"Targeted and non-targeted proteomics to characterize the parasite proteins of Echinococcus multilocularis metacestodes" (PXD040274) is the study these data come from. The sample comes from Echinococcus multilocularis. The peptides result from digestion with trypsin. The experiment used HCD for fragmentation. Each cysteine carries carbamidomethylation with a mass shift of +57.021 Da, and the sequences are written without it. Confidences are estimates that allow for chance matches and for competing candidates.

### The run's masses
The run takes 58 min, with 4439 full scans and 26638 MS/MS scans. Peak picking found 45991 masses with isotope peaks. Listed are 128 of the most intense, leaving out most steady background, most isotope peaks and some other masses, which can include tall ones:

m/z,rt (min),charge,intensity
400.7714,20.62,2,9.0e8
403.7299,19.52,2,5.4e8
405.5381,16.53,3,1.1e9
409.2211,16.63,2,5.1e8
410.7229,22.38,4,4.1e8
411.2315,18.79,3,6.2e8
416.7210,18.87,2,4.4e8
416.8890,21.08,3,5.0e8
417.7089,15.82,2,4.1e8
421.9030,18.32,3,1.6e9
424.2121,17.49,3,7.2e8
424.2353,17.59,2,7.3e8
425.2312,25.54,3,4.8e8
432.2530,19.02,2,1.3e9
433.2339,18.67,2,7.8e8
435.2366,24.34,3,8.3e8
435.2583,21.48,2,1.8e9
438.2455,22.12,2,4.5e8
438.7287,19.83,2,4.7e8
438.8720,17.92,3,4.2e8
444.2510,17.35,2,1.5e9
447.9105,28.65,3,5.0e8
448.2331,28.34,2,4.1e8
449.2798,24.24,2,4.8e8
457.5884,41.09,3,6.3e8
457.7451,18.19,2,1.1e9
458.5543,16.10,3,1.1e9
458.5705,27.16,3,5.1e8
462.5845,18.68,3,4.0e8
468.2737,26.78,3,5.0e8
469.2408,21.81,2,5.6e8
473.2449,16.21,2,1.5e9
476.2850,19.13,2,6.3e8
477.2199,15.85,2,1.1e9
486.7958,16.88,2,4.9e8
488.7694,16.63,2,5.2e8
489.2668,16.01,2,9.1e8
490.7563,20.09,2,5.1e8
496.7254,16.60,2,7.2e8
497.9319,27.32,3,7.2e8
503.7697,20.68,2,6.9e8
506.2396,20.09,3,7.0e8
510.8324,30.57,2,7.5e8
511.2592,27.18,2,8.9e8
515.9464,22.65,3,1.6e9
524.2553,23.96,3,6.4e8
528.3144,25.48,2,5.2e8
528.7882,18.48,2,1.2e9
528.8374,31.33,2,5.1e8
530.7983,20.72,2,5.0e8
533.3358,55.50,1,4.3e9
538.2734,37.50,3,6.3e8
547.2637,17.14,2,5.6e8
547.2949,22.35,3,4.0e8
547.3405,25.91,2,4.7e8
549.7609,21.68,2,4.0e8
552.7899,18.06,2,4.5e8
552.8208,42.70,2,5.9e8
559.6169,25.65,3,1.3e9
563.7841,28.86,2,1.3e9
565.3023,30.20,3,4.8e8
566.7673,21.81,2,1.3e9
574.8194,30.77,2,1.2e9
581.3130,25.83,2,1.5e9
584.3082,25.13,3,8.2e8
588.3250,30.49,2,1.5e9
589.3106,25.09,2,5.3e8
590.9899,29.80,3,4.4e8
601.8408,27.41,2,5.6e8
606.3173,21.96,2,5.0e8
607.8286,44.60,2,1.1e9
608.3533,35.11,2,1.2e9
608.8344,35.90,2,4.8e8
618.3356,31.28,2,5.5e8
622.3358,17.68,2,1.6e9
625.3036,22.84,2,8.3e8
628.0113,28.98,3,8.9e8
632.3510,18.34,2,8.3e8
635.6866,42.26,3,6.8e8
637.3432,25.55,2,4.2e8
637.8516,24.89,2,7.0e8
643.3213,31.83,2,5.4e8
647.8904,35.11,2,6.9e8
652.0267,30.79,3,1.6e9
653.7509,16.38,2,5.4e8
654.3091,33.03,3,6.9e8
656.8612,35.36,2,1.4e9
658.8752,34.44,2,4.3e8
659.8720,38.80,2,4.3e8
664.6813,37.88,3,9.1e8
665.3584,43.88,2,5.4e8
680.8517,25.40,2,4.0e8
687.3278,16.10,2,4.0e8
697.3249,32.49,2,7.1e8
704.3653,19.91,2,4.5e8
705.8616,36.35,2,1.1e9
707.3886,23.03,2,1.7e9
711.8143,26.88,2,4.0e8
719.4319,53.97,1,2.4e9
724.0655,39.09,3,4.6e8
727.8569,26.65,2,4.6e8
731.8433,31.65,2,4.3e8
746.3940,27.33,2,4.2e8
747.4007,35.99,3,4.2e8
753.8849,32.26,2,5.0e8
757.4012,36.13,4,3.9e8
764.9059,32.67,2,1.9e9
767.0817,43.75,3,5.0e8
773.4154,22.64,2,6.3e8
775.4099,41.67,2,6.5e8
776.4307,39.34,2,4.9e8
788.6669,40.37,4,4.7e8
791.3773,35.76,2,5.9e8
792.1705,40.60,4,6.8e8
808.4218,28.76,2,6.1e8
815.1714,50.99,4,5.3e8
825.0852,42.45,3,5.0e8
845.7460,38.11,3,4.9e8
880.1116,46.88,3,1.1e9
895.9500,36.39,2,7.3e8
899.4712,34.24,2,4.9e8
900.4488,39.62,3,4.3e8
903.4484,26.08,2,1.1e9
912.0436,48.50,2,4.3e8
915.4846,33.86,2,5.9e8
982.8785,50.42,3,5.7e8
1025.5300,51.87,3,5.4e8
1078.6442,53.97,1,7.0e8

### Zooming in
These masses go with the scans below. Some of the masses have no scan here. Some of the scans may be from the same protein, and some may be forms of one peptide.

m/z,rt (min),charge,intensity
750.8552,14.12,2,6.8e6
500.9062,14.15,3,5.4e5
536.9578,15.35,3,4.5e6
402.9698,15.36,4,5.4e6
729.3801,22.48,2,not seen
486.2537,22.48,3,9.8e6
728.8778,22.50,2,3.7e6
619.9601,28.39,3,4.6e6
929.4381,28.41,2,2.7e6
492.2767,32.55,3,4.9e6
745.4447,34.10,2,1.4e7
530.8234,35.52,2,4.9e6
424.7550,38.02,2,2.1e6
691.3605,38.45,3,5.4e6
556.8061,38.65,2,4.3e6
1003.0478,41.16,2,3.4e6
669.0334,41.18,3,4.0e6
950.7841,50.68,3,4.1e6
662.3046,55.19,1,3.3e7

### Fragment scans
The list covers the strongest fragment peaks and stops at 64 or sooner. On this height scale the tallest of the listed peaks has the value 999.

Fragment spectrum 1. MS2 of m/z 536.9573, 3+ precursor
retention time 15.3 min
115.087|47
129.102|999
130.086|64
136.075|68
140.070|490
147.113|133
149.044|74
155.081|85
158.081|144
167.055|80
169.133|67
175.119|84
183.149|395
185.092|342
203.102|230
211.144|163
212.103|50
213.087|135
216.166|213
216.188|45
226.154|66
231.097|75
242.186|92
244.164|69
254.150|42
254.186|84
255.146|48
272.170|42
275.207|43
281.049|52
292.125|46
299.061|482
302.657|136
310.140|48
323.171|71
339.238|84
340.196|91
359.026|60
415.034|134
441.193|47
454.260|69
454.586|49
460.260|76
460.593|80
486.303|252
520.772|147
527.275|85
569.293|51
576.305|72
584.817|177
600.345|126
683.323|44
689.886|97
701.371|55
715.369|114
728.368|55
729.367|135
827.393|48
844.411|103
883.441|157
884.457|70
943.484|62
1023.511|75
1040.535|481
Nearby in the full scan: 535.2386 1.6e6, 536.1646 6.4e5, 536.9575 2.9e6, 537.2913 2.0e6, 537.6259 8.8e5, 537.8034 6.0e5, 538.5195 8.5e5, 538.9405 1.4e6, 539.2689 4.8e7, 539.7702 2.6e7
What each peak is: 129.102 y1-H2O+ | 130.086 y1-NH3+ | 147.113 y1+ | 203.102 a2+ | 213.087 b2-H2O+ | 231.097 b2+ | 275.207 y2+ | 310.140 b3-H2O+ | 339.238 internal PIK | 340.196 internal PNK | 460.260 y12+++ | 460.593 y12+++ isotope | 486.303 y4+ | 520.772 y9++ | 576.305 y10-NH3++ | 584.817 y10++ | 600.345 y5+ | 689.886 y12++ | 715.369 y6+ | 827.393 y7-NH3+ | 844.411 y7+ | 943.484 y8+ | 1023.511 y9-NH3+ | 1040.535 y9+
Top candidate: ETPIKPVEDNPNKK
Confidence in the match: secure, 99%
Other contenders: none close
From: Protein YIPF (A0A068Y276)

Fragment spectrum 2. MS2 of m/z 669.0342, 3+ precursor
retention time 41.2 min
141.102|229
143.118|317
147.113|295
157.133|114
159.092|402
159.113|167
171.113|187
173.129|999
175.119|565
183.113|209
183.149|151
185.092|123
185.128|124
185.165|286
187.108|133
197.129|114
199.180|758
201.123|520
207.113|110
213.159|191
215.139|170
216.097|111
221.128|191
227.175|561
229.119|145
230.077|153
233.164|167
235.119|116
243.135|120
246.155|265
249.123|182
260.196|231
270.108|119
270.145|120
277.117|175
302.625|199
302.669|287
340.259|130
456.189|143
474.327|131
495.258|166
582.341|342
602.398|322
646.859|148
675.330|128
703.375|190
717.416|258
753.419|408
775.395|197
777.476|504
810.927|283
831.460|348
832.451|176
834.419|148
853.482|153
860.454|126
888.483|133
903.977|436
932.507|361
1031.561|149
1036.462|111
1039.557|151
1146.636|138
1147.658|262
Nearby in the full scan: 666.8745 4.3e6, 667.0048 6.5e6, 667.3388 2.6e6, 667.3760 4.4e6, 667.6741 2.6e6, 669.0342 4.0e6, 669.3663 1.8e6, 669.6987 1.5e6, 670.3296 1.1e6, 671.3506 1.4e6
What each peak is: 147.113 y1+ | 199.180 a2+ | 227.175 b2+ | 260.196 y2+ | 340.259 b3+ | 474.327 y4+ | 602.398 y6+ | 717.416 y7+ | 831.460 y8+ | 932.507 y9+ | 1031.561 y10+
Top candidate: ILLAGETFEVTNDGATILK
Confidence in the match: secure, 99%
Other contenders: none close
From: T-complex protein 1 subunit beta (EmuJ_000702700, A0A068Y3Z8)

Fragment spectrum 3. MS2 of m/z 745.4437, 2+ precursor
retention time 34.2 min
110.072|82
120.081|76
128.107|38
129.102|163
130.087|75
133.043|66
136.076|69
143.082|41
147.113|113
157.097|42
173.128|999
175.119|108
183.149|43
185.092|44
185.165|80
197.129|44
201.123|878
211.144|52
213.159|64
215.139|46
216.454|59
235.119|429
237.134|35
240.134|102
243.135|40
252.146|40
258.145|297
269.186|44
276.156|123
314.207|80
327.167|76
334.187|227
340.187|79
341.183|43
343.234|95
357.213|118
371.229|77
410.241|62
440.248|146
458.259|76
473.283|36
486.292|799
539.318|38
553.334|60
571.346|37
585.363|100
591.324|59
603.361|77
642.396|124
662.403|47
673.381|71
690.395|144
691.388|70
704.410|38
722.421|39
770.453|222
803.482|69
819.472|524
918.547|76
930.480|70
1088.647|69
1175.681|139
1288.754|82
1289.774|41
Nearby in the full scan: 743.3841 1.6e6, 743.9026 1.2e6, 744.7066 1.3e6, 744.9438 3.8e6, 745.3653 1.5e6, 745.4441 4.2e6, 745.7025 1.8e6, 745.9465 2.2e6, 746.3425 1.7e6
What each peak is: no ion series assigned
Top candidate: unknown
Several fragments fit a peptide of similar m/z: TVISGLVPHVPIEK (2+, m/z 744.94): 147.113 y1+ | 201.123 b2+ | 276.156 y2+ | 314.207 b3+ | 458.259 b5+ | 486.292 y4+ | 571.346 b6+ | 585.363 y5+ | 722.421 y6+ | 819.472 y7+ | 1088.647 y10+ | 1175.681 y11+ | 1288.754 y12+

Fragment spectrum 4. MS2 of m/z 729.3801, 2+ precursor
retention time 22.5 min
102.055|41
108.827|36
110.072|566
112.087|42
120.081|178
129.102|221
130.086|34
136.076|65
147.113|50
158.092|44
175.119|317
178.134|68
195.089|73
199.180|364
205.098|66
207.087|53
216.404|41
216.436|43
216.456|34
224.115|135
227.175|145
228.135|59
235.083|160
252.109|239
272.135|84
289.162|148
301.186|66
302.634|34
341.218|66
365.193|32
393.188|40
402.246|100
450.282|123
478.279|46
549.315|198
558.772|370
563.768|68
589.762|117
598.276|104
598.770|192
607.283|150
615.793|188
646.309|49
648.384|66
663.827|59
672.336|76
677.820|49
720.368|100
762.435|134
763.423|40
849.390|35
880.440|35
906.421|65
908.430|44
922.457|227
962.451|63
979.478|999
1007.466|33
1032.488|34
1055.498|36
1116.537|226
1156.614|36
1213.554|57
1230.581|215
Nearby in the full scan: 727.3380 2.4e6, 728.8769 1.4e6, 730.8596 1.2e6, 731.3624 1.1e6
What each peak is: 110.072 immonium H | 112.087 immonium R-NH3 | 120.081 immonium F | 158.092 y1-NH3+ | 175.119 y1+ | 195.089 internal HG | 199.180 a2+ | 224.115 internal NH-CO | 227.175 b2+ | 228.135 internal IN | 252.109 internal NH | 272.135 y2-NH3+ | 289.162 y2+ | 341.218 b3+ | 365.193 internal INH | 402.246 y3+ | 450.282 a4+ | 478.279 b4+ | 549.315 y4+ | 558.772 y9++ | 607.283 y10-NH3++ | 615.793 y10++ | 648.384 y5+ | 663.827 y11-NH3++ | 672.336 y11++ | 720.368 precursor-NH3++ | 922.457 y7+ | 962.451 y8-NH3+ | 979.478 y8+ | 1116.537 y9+ | 1213.554 y10-NH3+ | 1230.581 y10+
Top candidate: IINHGCNVFINR with an M+1 precursor
Confidence in the match: secure, 99%
Other contenders: none close
From: T-complex protein 1 subunit beta (EmuJ_000702700, A0A068Y3Z8)

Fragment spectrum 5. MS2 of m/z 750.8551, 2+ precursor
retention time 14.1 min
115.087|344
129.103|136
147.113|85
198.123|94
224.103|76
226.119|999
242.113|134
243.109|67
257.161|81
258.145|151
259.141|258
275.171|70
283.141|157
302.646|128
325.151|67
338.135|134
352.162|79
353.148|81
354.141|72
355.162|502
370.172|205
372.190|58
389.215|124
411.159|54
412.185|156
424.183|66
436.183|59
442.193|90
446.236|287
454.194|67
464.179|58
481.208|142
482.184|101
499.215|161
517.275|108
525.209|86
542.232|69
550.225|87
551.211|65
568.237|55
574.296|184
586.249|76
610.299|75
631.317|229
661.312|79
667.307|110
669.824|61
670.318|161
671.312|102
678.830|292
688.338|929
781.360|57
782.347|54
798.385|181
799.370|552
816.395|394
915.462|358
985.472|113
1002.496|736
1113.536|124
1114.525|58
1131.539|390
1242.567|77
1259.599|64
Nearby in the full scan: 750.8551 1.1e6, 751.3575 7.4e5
What each peak is: 129.103 y1-H2O+ | 147.113 y1+ | 198.123 internal PQ-CO | 224.103 b3-H2O+ | 226.119 internal PQ | 242.113 b3+ | 243.109 internal NQ | 257.161 y2-H2O+ | 258.145 y2-NH3+ | 275.171 y2+ | 283.141 internal GPQ | 352.162 b4-H2O+ | 353.148 b4-NH3+ | 355.162 internal PQE | 370.172 b4+ | 372.190 y3-NH3+ | 389.215 y3+ | 412.185 internal GPQE | 442.193 internal PQES | 446.236 y4+ | 481.208 b5-H2O+ | 482.184 b5-NH3+ | 499.215 b5+ | 517.275 y5+ | 568.237 b6-H2O+ | 574.296 y6+ | 586.249 b6+ | 631.317 y7+ | 667.307 b7-H2O+ | 669.824 y14-H2O++ | 670.318 y14-NH3++ | 671.312 y8-NH3+ | 678.830 y14++ | 688.338 y8+ | 799.370 y9-NH3+ | 816.395 y9+ | 915.462 y10+ | 985.472 y11-NH3+ | 1002.496 y11+ | 1113.536 y12-H2O+ | 1131.539 y12+ | 1242.567 y13-NH3+ | 1259.599 y13+
Top candidate: SGPQESVQGGGAGNQK
Confidence in the match: secure, 99%
Other contenders: none close
From: Protein YIPF (A0A068Y276)

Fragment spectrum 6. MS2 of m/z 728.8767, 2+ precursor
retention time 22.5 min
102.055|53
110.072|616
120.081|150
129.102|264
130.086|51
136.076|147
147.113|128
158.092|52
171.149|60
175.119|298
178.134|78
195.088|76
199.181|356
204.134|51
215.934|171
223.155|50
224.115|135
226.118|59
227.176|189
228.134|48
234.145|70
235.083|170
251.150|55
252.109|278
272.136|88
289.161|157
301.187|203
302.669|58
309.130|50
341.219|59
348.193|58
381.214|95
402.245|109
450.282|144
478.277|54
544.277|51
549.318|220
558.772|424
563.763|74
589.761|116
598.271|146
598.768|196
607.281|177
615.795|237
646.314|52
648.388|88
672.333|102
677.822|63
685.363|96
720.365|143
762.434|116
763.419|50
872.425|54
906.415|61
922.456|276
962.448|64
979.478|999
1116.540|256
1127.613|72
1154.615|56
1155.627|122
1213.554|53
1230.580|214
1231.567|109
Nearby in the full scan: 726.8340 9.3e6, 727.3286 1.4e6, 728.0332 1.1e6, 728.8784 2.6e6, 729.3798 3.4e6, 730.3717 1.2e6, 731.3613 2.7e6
What each peak is: 110.072 immonium H | 120.081 immonium F | 158.092 y1-NH3+ | 175.119 y1+ | 195.088 internal HG | 199.181 a2+ | 224.115 internal NH-CO | 227.176 b2+ | 228.134 internal IN | 252.109 internal NH | 272.136 y2-NH3+ | 289.161 y2+ | 309.130 internal NHG | 341.219 b3+ | 402.245 y3+ | 450.282 a4+ | 478.277 b4+ | 549.318 y4+ | 558.772 y9++ | 607.281 y10-NH3++ | 615.795 y10++ | 648.388 y5+ | 672.333 y11++ | 720.365 precursor-NH3++ | 762.434 y6+ | 922.456 y7+ | 962.448 y8-NH3+ | 979.478 y8+ | 1116.540 y9+ | 1213.554 y10-NH3+ | 1230.580 y10+
Top candidate: IINHGCNVFINR
Confidence in the match: secure, 99%
Other contenders: none close
From: T-complex protein 1 subunit beta (EmuJ_000702700, A0A068Y3Z8)

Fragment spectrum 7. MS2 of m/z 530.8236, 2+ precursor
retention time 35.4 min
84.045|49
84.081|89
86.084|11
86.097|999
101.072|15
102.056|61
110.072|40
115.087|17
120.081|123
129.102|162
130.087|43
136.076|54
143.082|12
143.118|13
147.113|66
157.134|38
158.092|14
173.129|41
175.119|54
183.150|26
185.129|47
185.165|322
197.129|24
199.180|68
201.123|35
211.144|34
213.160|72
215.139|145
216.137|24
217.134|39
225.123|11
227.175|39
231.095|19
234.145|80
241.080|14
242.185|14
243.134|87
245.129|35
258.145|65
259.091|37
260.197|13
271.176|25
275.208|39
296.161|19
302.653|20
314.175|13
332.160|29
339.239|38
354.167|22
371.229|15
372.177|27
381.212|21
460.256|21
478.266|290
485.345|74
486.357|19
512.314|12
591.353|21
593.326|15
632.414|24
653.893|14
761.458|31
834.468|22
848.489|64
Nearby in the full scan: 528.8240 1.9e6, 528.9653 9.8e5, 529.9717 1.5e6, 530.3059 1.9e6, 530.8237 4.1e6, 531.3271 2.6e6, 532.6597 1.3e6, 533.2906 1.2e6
What each peak is: 84.081 immonium K-NH3 | 86.097 immonium L/I | 120.081 immonium F | 129.102 y1-H2O+ | 130.087 y1-NH3+ | 147.113 y1+ | 173.129 internal IS-CO | 183.150 internal IP-CO | 185.165 a2+ | 199.180 internal LI-CO | 201.123 internal IS | 211.144 internal IP | 213.160 b2+ | 216.137 y2-H2O+ | 217.134 internal PF-CO | 227.175 internal LI | 234.145 y2+ | 245.129 internal PF | 258.145 internal ISG | 332.160 internal PFS | 371.229 internal ISGL | 381.212 y3+ | 460.256 y4-H2O+ | 478.266 y4+ | 591.353 y5+ | 761.458 y7+ | 848.489 y8+
Top candidate: VISGLIPFSK
Confidence in the match: secure, 99%
Other contenders: none close
From: Protein YIPF (A0A068Y276)

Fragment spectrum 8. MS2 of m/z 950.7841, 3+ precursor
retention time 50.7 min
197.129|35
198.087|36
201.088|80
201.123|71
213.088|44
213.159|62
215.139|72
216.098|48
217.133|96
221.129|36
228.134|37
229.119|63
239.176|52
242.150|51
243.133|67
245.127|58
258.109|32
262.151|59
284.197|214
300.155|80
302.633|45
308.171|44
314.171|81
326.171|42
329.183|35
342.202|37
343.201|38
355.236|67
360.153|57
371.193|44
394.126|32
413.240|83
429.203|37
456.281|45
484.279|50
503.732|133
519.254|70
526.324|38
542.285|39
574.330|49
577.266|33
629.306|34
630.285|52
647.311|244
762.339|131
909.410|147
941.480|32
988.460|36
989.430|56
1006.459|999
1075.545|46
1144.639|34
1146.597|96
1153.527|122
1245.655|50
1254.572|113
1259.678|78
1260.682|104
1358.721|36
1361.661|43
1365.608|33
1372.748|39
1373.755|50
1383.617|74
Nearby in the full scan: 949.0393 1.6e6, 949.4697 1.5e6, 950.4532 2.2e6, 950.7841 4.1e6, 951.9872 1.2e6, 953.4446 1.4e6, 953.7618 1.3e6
What each peak is: 197.129 internal TL-H2O | 198.087 internal NT-H2O | 201.088 internal AE | 201.123 internal DL-CO | 215.139 internal TL | 216.098 internal NT | 217.133 internal FP-CO | 228.134 internal LN | 229.119 internal DL | 243.133 internal LE | 245.127 internal FP | 258.109 internal QE | 284.197 b3+ | 314.171 internal LAE | 329.183 internal LNT | 355.236 b4+ | 360.153 internal PFD | 394.126 internal DYD | 456.281 a5+ | 484.279 b5+ | 503.732 y8++ | 519.254 y4+ | 577.266 y9++ | 629.306 y5-H2O+ | 630.285 y5-NH3+ | 647.311 y5+ | 762.339 y6+ | 909.410 y7+ | 988.460 y8-H2O+ | 989.430 y8-NH3+ | 1006.459 y8+ | 1153.527 y9+ | 1254.572 y10+ | 1365.608 y11-H2O+ | 1383.617 y11+
Top candidate: GILAEFDYDLNTLETFPFDQSQER with an M+2 precursor
Confidence in the match: probable, 85%
Other contenders: none close
From: Sulfide:quinone oxidoreductase, mitochondrial (EmuJ_001157900, A0A068YGQ7)

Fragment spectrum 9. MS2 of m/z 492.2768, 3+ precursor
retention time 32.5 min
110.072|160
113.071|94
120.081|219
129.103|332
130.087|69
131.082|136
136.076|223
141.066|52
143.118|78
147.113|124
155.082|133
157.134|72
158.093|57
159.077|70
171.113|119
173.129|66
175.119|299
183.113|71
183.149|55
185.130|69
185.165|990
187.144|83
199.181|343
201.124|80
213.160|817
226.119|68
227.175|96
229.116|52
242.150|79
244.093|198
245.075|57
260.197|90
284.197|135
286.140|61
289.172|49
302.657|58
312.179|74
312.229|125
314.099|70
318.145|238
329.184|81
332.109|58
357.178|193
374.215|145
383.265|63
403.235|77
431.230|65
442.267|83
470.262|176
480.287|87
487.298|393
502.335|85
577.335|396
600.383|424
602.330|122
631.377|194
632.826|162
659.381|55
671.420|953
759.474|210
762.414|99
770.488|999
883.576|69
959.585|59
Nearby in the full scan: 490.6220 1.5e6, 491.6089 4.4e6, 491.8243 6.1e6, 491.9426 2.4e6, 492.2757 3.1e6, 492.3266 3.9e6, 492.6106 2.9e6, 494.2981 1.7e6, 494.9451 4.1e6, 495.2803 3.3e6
What each peak is: 131.082 a2+ | 141.066 b2-H2O+ | 158.093 y1-NH3+ | 159.077 b2+ | 175.119 y1+ | 502.335 y4+ | 602.330 y10++ | 631.377 y5+ | 759.474 y6+ | 959.585 y8+
Top candidate: GTIDESIKETILR
Confidence in the match: probable, 90%
Other contenders: none close
From: Protein YIPF (EmuJ_001067000, A0A068YL51)
Further peaks fit a co-eluting peptide: VLVAILQAR (2+, m/z 491.82): 213.160 b2+ | 312.229 b3+ | 374.215 y3+ | 383.265 b4+ | 487.298 y4+ | 600.383 y5+ | 671.420 y6+ | 770.488 y7+ | 883.576 y8+

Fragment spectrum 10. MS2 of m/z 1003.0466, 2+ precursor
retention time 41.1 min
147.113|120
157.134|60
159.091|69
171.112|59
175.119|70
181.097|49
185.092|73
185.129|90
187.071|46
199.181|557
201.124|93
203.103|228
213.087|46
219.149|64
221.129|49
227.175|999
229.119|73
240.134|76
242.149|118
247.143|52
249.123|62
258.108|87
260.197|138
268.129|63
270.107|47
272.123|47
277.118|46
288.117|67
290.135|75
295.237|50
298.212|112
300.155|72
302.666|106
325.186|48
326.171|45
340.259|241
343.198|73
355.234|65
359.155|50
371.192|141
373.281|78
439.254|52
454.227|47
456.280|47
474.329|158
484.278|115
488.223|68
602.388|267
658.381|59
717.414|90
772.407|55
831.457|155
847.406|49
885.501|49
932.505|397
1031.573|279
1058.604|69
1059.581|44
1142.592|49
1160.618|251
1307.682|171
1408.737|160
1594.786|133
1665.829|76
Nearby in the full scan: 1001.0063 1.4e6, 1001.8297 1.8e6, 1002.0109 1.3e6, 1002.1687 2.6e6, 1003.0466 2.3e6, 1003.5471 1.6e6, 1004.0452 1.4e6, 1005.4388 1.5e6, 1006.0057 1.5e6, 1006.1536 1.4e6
Same neutral mass as scan 2, at another charge and at about the same time. Recurring here: scan 2's y1+, y2+, y4+, y6+, y7+, y8+, y9+ and y10+.
What each peak is: 147.113 y1+ | 157.134 internal LA-CO | 185.129 internal LA | 187.071 internal GE | 199.181 a2+ | 201.124 internal VT | 221.129 internal TF-CO | 227.175 b2+ | 229.119 internal EV | 242.149 internal LAG | 249.123 internal TF | 258.108 internal AGE | 260.197 y2+ | 270.107 internal GET-H2O | 277.118 internal FE | 288.117 internal GET | 298.212 internal LLA | 340.259 b3+ | 343.198 internal GATI | 355.234 internal LLAG | 359.155 internal AGET | 371.192 internal LAGE | 373.281 y3+ | 474.329 y4+ | 602.388 y6+ | 717.414 y7+ | 831.457 y8+ | 932.505 y9+ | 1031.573 y10+ | 1160.618 y11+ | 1307.682 y12+ | 1408.737 y13+ | 1594.786 y15+ | 1665.829 y16+
Top candidate: ILLAGETFEVTNDGATILK
Confidence in the match: secure, 99%
Other contenders: none close
From: T-complex protein 1 subunit beta (EmuJ_000702700, A0A068Y3Z8)

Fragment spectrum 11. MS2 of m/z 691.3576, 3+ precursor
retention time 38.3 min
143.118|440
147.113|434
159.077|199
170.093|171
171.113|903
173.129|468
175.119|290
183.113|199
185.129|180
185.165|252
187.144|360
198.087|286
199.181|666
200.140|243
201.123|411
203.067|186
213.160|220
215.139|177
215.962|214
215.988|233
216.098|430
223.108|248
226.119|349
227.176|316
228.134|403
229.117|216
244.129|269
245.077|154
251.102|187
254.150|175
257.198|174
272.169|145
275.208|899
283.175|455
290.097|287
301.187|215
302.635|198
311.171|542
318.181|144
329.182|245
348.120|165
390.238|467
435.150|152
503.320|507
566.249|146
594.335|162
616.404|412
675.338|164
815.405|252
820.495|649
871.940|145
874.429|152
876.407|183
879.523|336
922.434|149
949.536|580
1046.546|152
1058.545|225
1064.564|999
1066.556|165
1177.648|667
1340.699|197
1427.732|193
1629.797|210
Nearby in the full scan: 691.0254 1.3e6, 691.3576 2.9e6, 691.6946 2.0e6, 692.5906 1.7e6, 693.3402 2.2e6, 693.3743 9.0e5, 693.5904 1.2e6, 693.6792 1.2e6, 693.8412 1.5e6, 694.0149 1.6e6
What each peak is: 143.118 a2+ | 147.113 y1+ | 159.077 internal GT | 171.113 b2+ | 173.129 internal LS-CO | 183.113 internal LS-H2O | 187.144 internal TL-CO | 198.087 internal GGT-H2O | 199.181 internal LL-CO | 200.140 a3+ | 201.123 internal LS | 203.067 internal SD | 215.139 internal TL | 216.098 internal GGT | 223.108 internal SY-CO | 227.176 internal LL | 228.134 b3+ | 229.117 internal LD | 244.129 internal DK | 245.077 internal DE | 251.102 internal SY | 257.198 y2-H2O+ | 275.208 y2+ | 290.097 internal SDS | 301.187 a4+ | 311.171 b4-H2O+ | 318.181 internal GFL | 329.182 b4+ | 390.238 y3+ | 503.320 y4+ | 616.404 y5+ | 815.405 y14++ | 820.495 y7+ | 871.940 y15++ | 876.407 b9-H2O+ | 949.536 y8+ | 1046.546 y9-H2O+ | 1064.564 y9+ | 1177.648 y10+ | 1340.699 y11+ | 1427.732 y12+ | 1629.797 y14+
Top candidate: LGGTLSDSYLDEGFLLDKK with an M+1 precursor
Confidence in the match: secure, 99%
Other contenders: none close
From: T-complex protein 1 subunit beta (EmuJ_000702700, A0A068Y3Z8)

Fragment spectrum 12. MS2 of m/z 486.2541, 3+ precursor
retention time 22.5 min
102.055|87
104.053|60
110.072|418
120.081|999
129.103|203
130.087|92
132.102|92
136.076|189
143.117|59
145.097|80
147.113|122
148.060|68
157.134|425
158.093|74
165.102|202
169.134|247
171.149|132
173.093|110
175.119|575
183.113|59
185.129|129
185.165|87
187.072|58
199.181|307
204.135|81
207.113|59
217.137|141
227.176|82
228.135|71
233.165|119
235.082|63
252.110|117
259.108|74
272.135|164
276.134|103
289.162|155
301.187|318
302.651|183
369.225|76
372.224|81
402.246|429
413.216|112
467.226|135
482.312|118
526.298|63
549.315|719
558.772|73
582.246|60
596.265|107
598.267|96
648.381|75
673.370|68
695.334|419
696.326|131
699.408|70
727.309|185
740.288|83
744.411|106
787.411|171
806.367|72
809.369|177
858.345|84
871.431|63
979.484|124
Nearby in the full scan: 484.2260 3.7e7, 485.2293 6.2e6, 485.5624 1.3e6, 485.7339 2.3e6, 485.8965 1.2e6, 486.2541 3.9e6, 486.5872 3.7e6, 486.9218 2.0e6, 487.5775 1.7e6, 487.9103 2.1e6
The same neutral mass as scan 6, in a different charge state and at about the same time. The peaks in common include that scan's b2+, y1+, y2+, y3+, y4+, y5+, y8+ and y9++.
What each peak is: 110.072 immonium H | 120.081 immonium F | 158.093 y1-NH3+ | 175.119 y1+ | 199.181 a2+ | 227.176 b2+ | 228.135 internal IN | 252.110 internal NH | 272.135 y2-NH3+ | 289.162 y2+ | 402.246 y3+ | 549.315 y4+ | 558.772 y9++ | 648.381 y5+ | 695.334 b6+ | 809.369 b7+ | 979.484 y8+
Top candidate: IINHGCNVFINR
Confidence in the match: secure, 99%
Other contenders: none close
From: T-complex protein 1 subunit beta (EmuJ_000702700, A0A068Y3Z8)
Further peaks fit a co-eluting peptide: LMEMYER (2+, m/z 486.22): 467.226 y3+ | 598.267 y4+ | 727.309 y5+ | 858.345 y6+

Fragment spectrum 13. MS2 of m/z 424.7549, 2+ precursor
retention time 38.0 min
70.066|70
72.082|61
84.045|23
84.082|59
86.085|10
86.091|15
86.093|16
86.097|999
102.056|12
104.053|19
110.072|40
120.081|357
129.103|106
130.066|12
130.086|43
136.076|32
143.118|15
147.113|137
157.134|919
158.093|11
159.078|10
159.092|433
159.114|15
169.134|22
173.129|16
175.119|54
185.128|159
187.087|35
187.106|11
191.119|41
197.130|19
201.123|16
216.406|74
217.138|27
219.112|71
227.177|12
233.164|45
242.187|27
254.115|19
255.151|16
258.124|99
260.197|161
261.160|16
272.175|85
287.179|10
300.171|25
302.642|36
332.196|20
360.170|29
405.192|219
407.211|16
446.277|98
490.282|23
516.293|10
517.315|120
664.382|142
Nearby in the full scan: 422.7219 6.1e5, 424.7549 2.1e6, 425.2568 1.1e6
What each peak is: 84.082 immonium K-NH3 | 86.097 immonium L/I | 120.081 immonium F | 129.103 y1-H2O+ | 130.086 y1-NH3+ | 147.113 y1+ | 157.134 a2+ | 159.092 immonium W | 185.128 b2+ | 191.119 internal FA-CO | 219.112 internal FA | 233.164 internal LF-CO | 242.187 y2-H2O+ | 258.124 internal AW | 260.197 y2+ | 261.160 internal LF | 272.175 internal WI-CO | 300.171 internal WI | 332.196 b3+ | 405.192 internal FAW | 446.277 y3+ | 517.315 y4+ | 664.382 y5+
Top candidate: ALFAWIK
Confidence in the match: secure, 99%
Other contenders: none close
From: Sulfide:quinone oxidoreductase, mitochondrial (EmuJ_001157900, A0A068YGQ7)

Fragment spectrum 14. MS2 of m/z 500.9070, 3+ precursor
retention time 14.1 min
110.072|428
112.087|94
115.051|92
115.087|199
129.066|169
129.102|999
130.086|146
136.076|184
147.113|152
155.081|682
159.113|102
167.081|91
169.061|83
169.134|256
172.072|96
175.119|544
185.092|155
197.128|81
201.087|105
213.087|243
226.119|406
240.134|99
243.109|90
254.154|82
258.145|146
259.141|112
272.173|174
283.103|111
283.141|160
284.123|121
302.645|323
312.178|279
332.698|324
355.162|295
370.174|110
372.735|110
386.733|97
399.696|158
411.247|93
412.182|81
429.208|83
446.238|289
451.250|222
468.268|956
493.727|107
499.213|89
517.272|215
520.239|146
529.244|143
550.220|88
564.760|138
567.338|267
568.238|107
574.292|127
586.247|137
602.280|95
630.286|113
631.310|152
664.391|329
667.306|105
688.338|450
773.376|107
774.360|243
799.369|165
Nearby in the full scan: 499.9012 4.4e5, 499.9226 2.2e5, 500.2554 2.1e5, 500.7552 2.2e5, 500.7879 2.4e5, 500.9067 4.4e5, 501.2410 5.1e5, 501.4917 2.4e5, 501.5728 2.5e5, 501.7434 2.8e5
The same neutral mass as scan 5, in a different charge state and at about the same time. Recurring here: scan 5's b5+, b6+, y1+, y4+, y5+, y6+, y7+ and y8+.
What each peak is: 129.102 y1-H2O+ | 130.086 y1-NH3+ | 147.113 y1+ | 258.145 y2-NH3+ | 259.141 y5++ | 370.174 b4+ | 429.208 y4-NH3+ | 446.238 y4+ | 499.213 b5+ | 517.272 y5+ | 568.238 b6-H2O+ | 574.292 y6+ | 586.247 b6+ | 631.310 y7+ | 667.306 b7-H2O+ | 688.338 y8+ | 799.369 y9-NH3+
Top candidate: SGPQESVQGGGAGNQK
Confidence in the match: secure, 99%
Other contenders: none close
From: Protein YIPF (A0A068Y276)

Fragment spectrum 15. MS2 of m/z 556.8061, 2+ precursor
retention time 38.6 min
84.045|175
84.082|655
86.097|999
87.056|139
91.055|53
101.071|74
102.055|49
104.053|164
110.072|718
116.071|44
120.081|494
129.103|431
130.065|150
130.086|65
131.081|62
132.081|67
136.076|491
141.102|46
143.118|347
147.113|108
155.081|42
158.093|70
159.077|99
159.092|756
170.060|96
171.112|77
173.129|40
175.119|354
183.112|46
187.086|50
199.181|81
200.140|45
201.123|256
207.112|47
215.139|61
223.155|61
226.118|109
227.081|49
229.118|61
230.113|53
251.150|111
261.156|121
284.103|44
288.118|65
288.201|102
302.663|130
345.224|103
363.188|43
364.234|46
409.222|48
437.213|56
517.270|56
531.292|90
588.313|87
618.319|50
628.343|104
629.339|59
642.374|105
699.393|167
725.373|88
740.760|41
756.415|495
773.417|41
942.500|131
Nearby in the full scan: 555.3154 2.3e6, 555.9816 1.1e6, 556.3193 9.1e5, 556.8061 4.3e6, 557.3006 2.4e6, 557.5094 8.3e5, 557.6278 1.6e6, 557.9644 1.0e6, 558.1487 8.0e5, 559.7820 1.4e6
What each peak is: 86.097 immonium L/I | 143.118 a2+ | 158.093 y1-NH3+ | 159.092 immonium W | 171.112 b2+ | 175.119 y1+ | 226.118 internal GPA | 288.201 y2+ | 642.374 y5+ | 699.393 y6+ | 756.415 y7+ | 942.500 y8+
Top candidate: GIWGGPAWLR
Confidence in the match: secure, 99%
Other contenders: none close
From: Sulfide:quinone oxidoreductase, mitochondrial (EmuJ_001157900, A0A068YGQ7)

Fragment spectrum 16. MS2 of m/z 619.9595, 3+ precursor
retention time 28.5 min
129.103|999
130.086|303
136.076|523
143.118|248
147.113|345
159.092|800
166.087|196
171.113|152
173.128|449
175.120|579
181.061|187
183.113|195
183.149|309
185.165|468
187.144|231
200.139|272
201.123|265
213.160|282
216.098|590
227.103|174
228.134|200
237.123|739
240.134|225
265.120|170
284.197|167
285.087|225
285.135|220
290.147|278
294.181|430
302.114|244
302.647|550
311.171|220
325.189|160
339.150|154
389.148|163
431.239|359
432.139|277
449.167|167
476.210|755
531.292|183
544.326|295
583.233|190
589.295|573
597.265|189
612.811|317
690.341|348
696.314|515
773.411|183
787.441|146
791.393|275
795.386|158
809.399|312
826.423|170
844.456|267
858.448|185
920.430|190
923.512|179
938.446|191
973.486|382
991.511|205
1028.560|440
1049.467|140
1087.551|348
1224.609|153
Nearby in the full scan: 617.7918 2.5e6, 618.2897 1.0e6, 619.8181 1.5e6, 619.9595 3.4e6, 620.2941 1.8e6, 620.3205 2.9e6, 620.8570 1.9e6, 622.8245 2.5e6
What each peak is: 143.118 a2+ | 171.113 b2+ | 175.120 y1+ | 290.147 y2+ | 389.148 internal CDL | 476.210 y4+ | 583.233 b5+ | 589.295 y5+ | 690.341 y6+ | 696.314 b6+ | 791.393 y7+ | 809.399 b7+ | 920.430 y8+ | 938.446 b8+ | 1049.467 y9+
Top candidate: LGHCDLIEETTIGEDR
Confidence in the match: secure, 99%
Other contenders: none close
From: T-complex protein 1 subunit beta (EmuJ_000702700, A0A068Y3Z8)
Further peaks fit a co-eluting peptide: IVAVNAEHFLK (2+, m/z 620.86): 147.113 y1+ | 213.160 b2+ | 284.197 b3+ | 544.326 y4+ | 858.448 y7+ | 1028.560 y9+

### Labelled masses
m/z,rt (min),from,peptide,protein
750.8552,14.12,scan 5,SGPQESVQGGGAGNQK,Protein YIPF (A0A068Y276)
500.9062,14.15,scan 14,SGPQESVQGGGAGNQK,Protein YIPF (A0A068Y276)
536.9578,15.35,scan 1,ETPIKPVEDNPNKK,Protein YIPF (A0A068Y276)
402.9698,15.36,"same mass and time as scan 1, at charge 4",ETPIKPVEDNPNKK,Protein YIPF (A0A068Y276)
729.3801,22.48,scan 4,IINHGCNVFINR with an M+1 precursor,T-complex protein 1 subunit beta (A0A068Y3Z8)
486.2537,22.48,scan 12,IINHGCNVFINR,T-complex protein 1 subunit beta (A0A068Y3Z8)
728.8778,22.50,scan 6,IINHGCNVFINR,T-complex protein 1 subunit beta (A0A068Y3Z8)
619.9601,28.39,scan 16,LGHCDLIEETTIGEDR,T-complex protein 1 subunit beta (A0A068Y3Z8)
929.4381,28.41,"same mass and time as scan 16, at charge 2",LGHCDLIEETTIGEDR,T-complex protein 1 subunit beta (A0A068Y3Z8)
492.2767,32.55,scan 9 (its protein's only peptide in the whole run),GTIDESIKETILR,Protein YIPF (A0A068YL51) (rests on one peptide)
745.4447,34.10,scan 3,unlabelled,-
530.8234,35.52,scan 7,VISGLIPFSK,Protein YIPF (A0A068Y276)
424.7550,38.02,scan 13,ALFAWIK,"Sulfide:quinone oxidoreductase, mitochondrial (A0A068YGQ7)"
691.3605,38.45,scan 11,LGGTLSDSYLDEGFLLDKK with an M+1 precursor,T-complex protein 1 subunit beta (A0A068Y3Z8)
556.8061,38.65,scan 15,GIWGGPAWLR,"Sulfide:quinone oxidoreductase, mitochondrial (A0A068YGQ7)"
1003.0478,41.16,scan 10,ILLAGETFEVTNDGATILK,T-complex protein 1 subunit beta (A0A068Y3Z8)
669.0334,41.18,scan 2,ILLAGETFEVTNDGATILK,T-complex protein 1 subunit beta (A0A068Y3Z8)
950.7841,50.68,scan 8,GILAEFDYDLNTLETFPFDQSQER with an M+2 precursor,"Sulfide:quinone oxidoreductase, mitochondrial (A0A068YGQ7)"
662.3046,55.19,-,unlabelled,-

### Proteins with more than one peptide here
- Scans 1, 5, 7 and 14: 3 peptides of Protein YIPF (A0A068Y276). These scans cover residues 61-70, 281-296 and 302-315 of its 324 residues.
- Scans 2, 4, 6, 10, 11, 12 and 16: 4 peptides of T-complex protein 1 subunit beta (EmuJ_000702700, A0A068Y3Z8). These scans cover residues 129-147, 286-304, 363-374 and 424-439 of its 614 residues.
- Scans 8, 13 and 15: 3 peptides of Sulfide:quinone oxidoreductase, mitochondrial (EmuJ_001157900, A0A068YGQ7). These scans cover residues 419-449 and 464-473 of its 482 residues.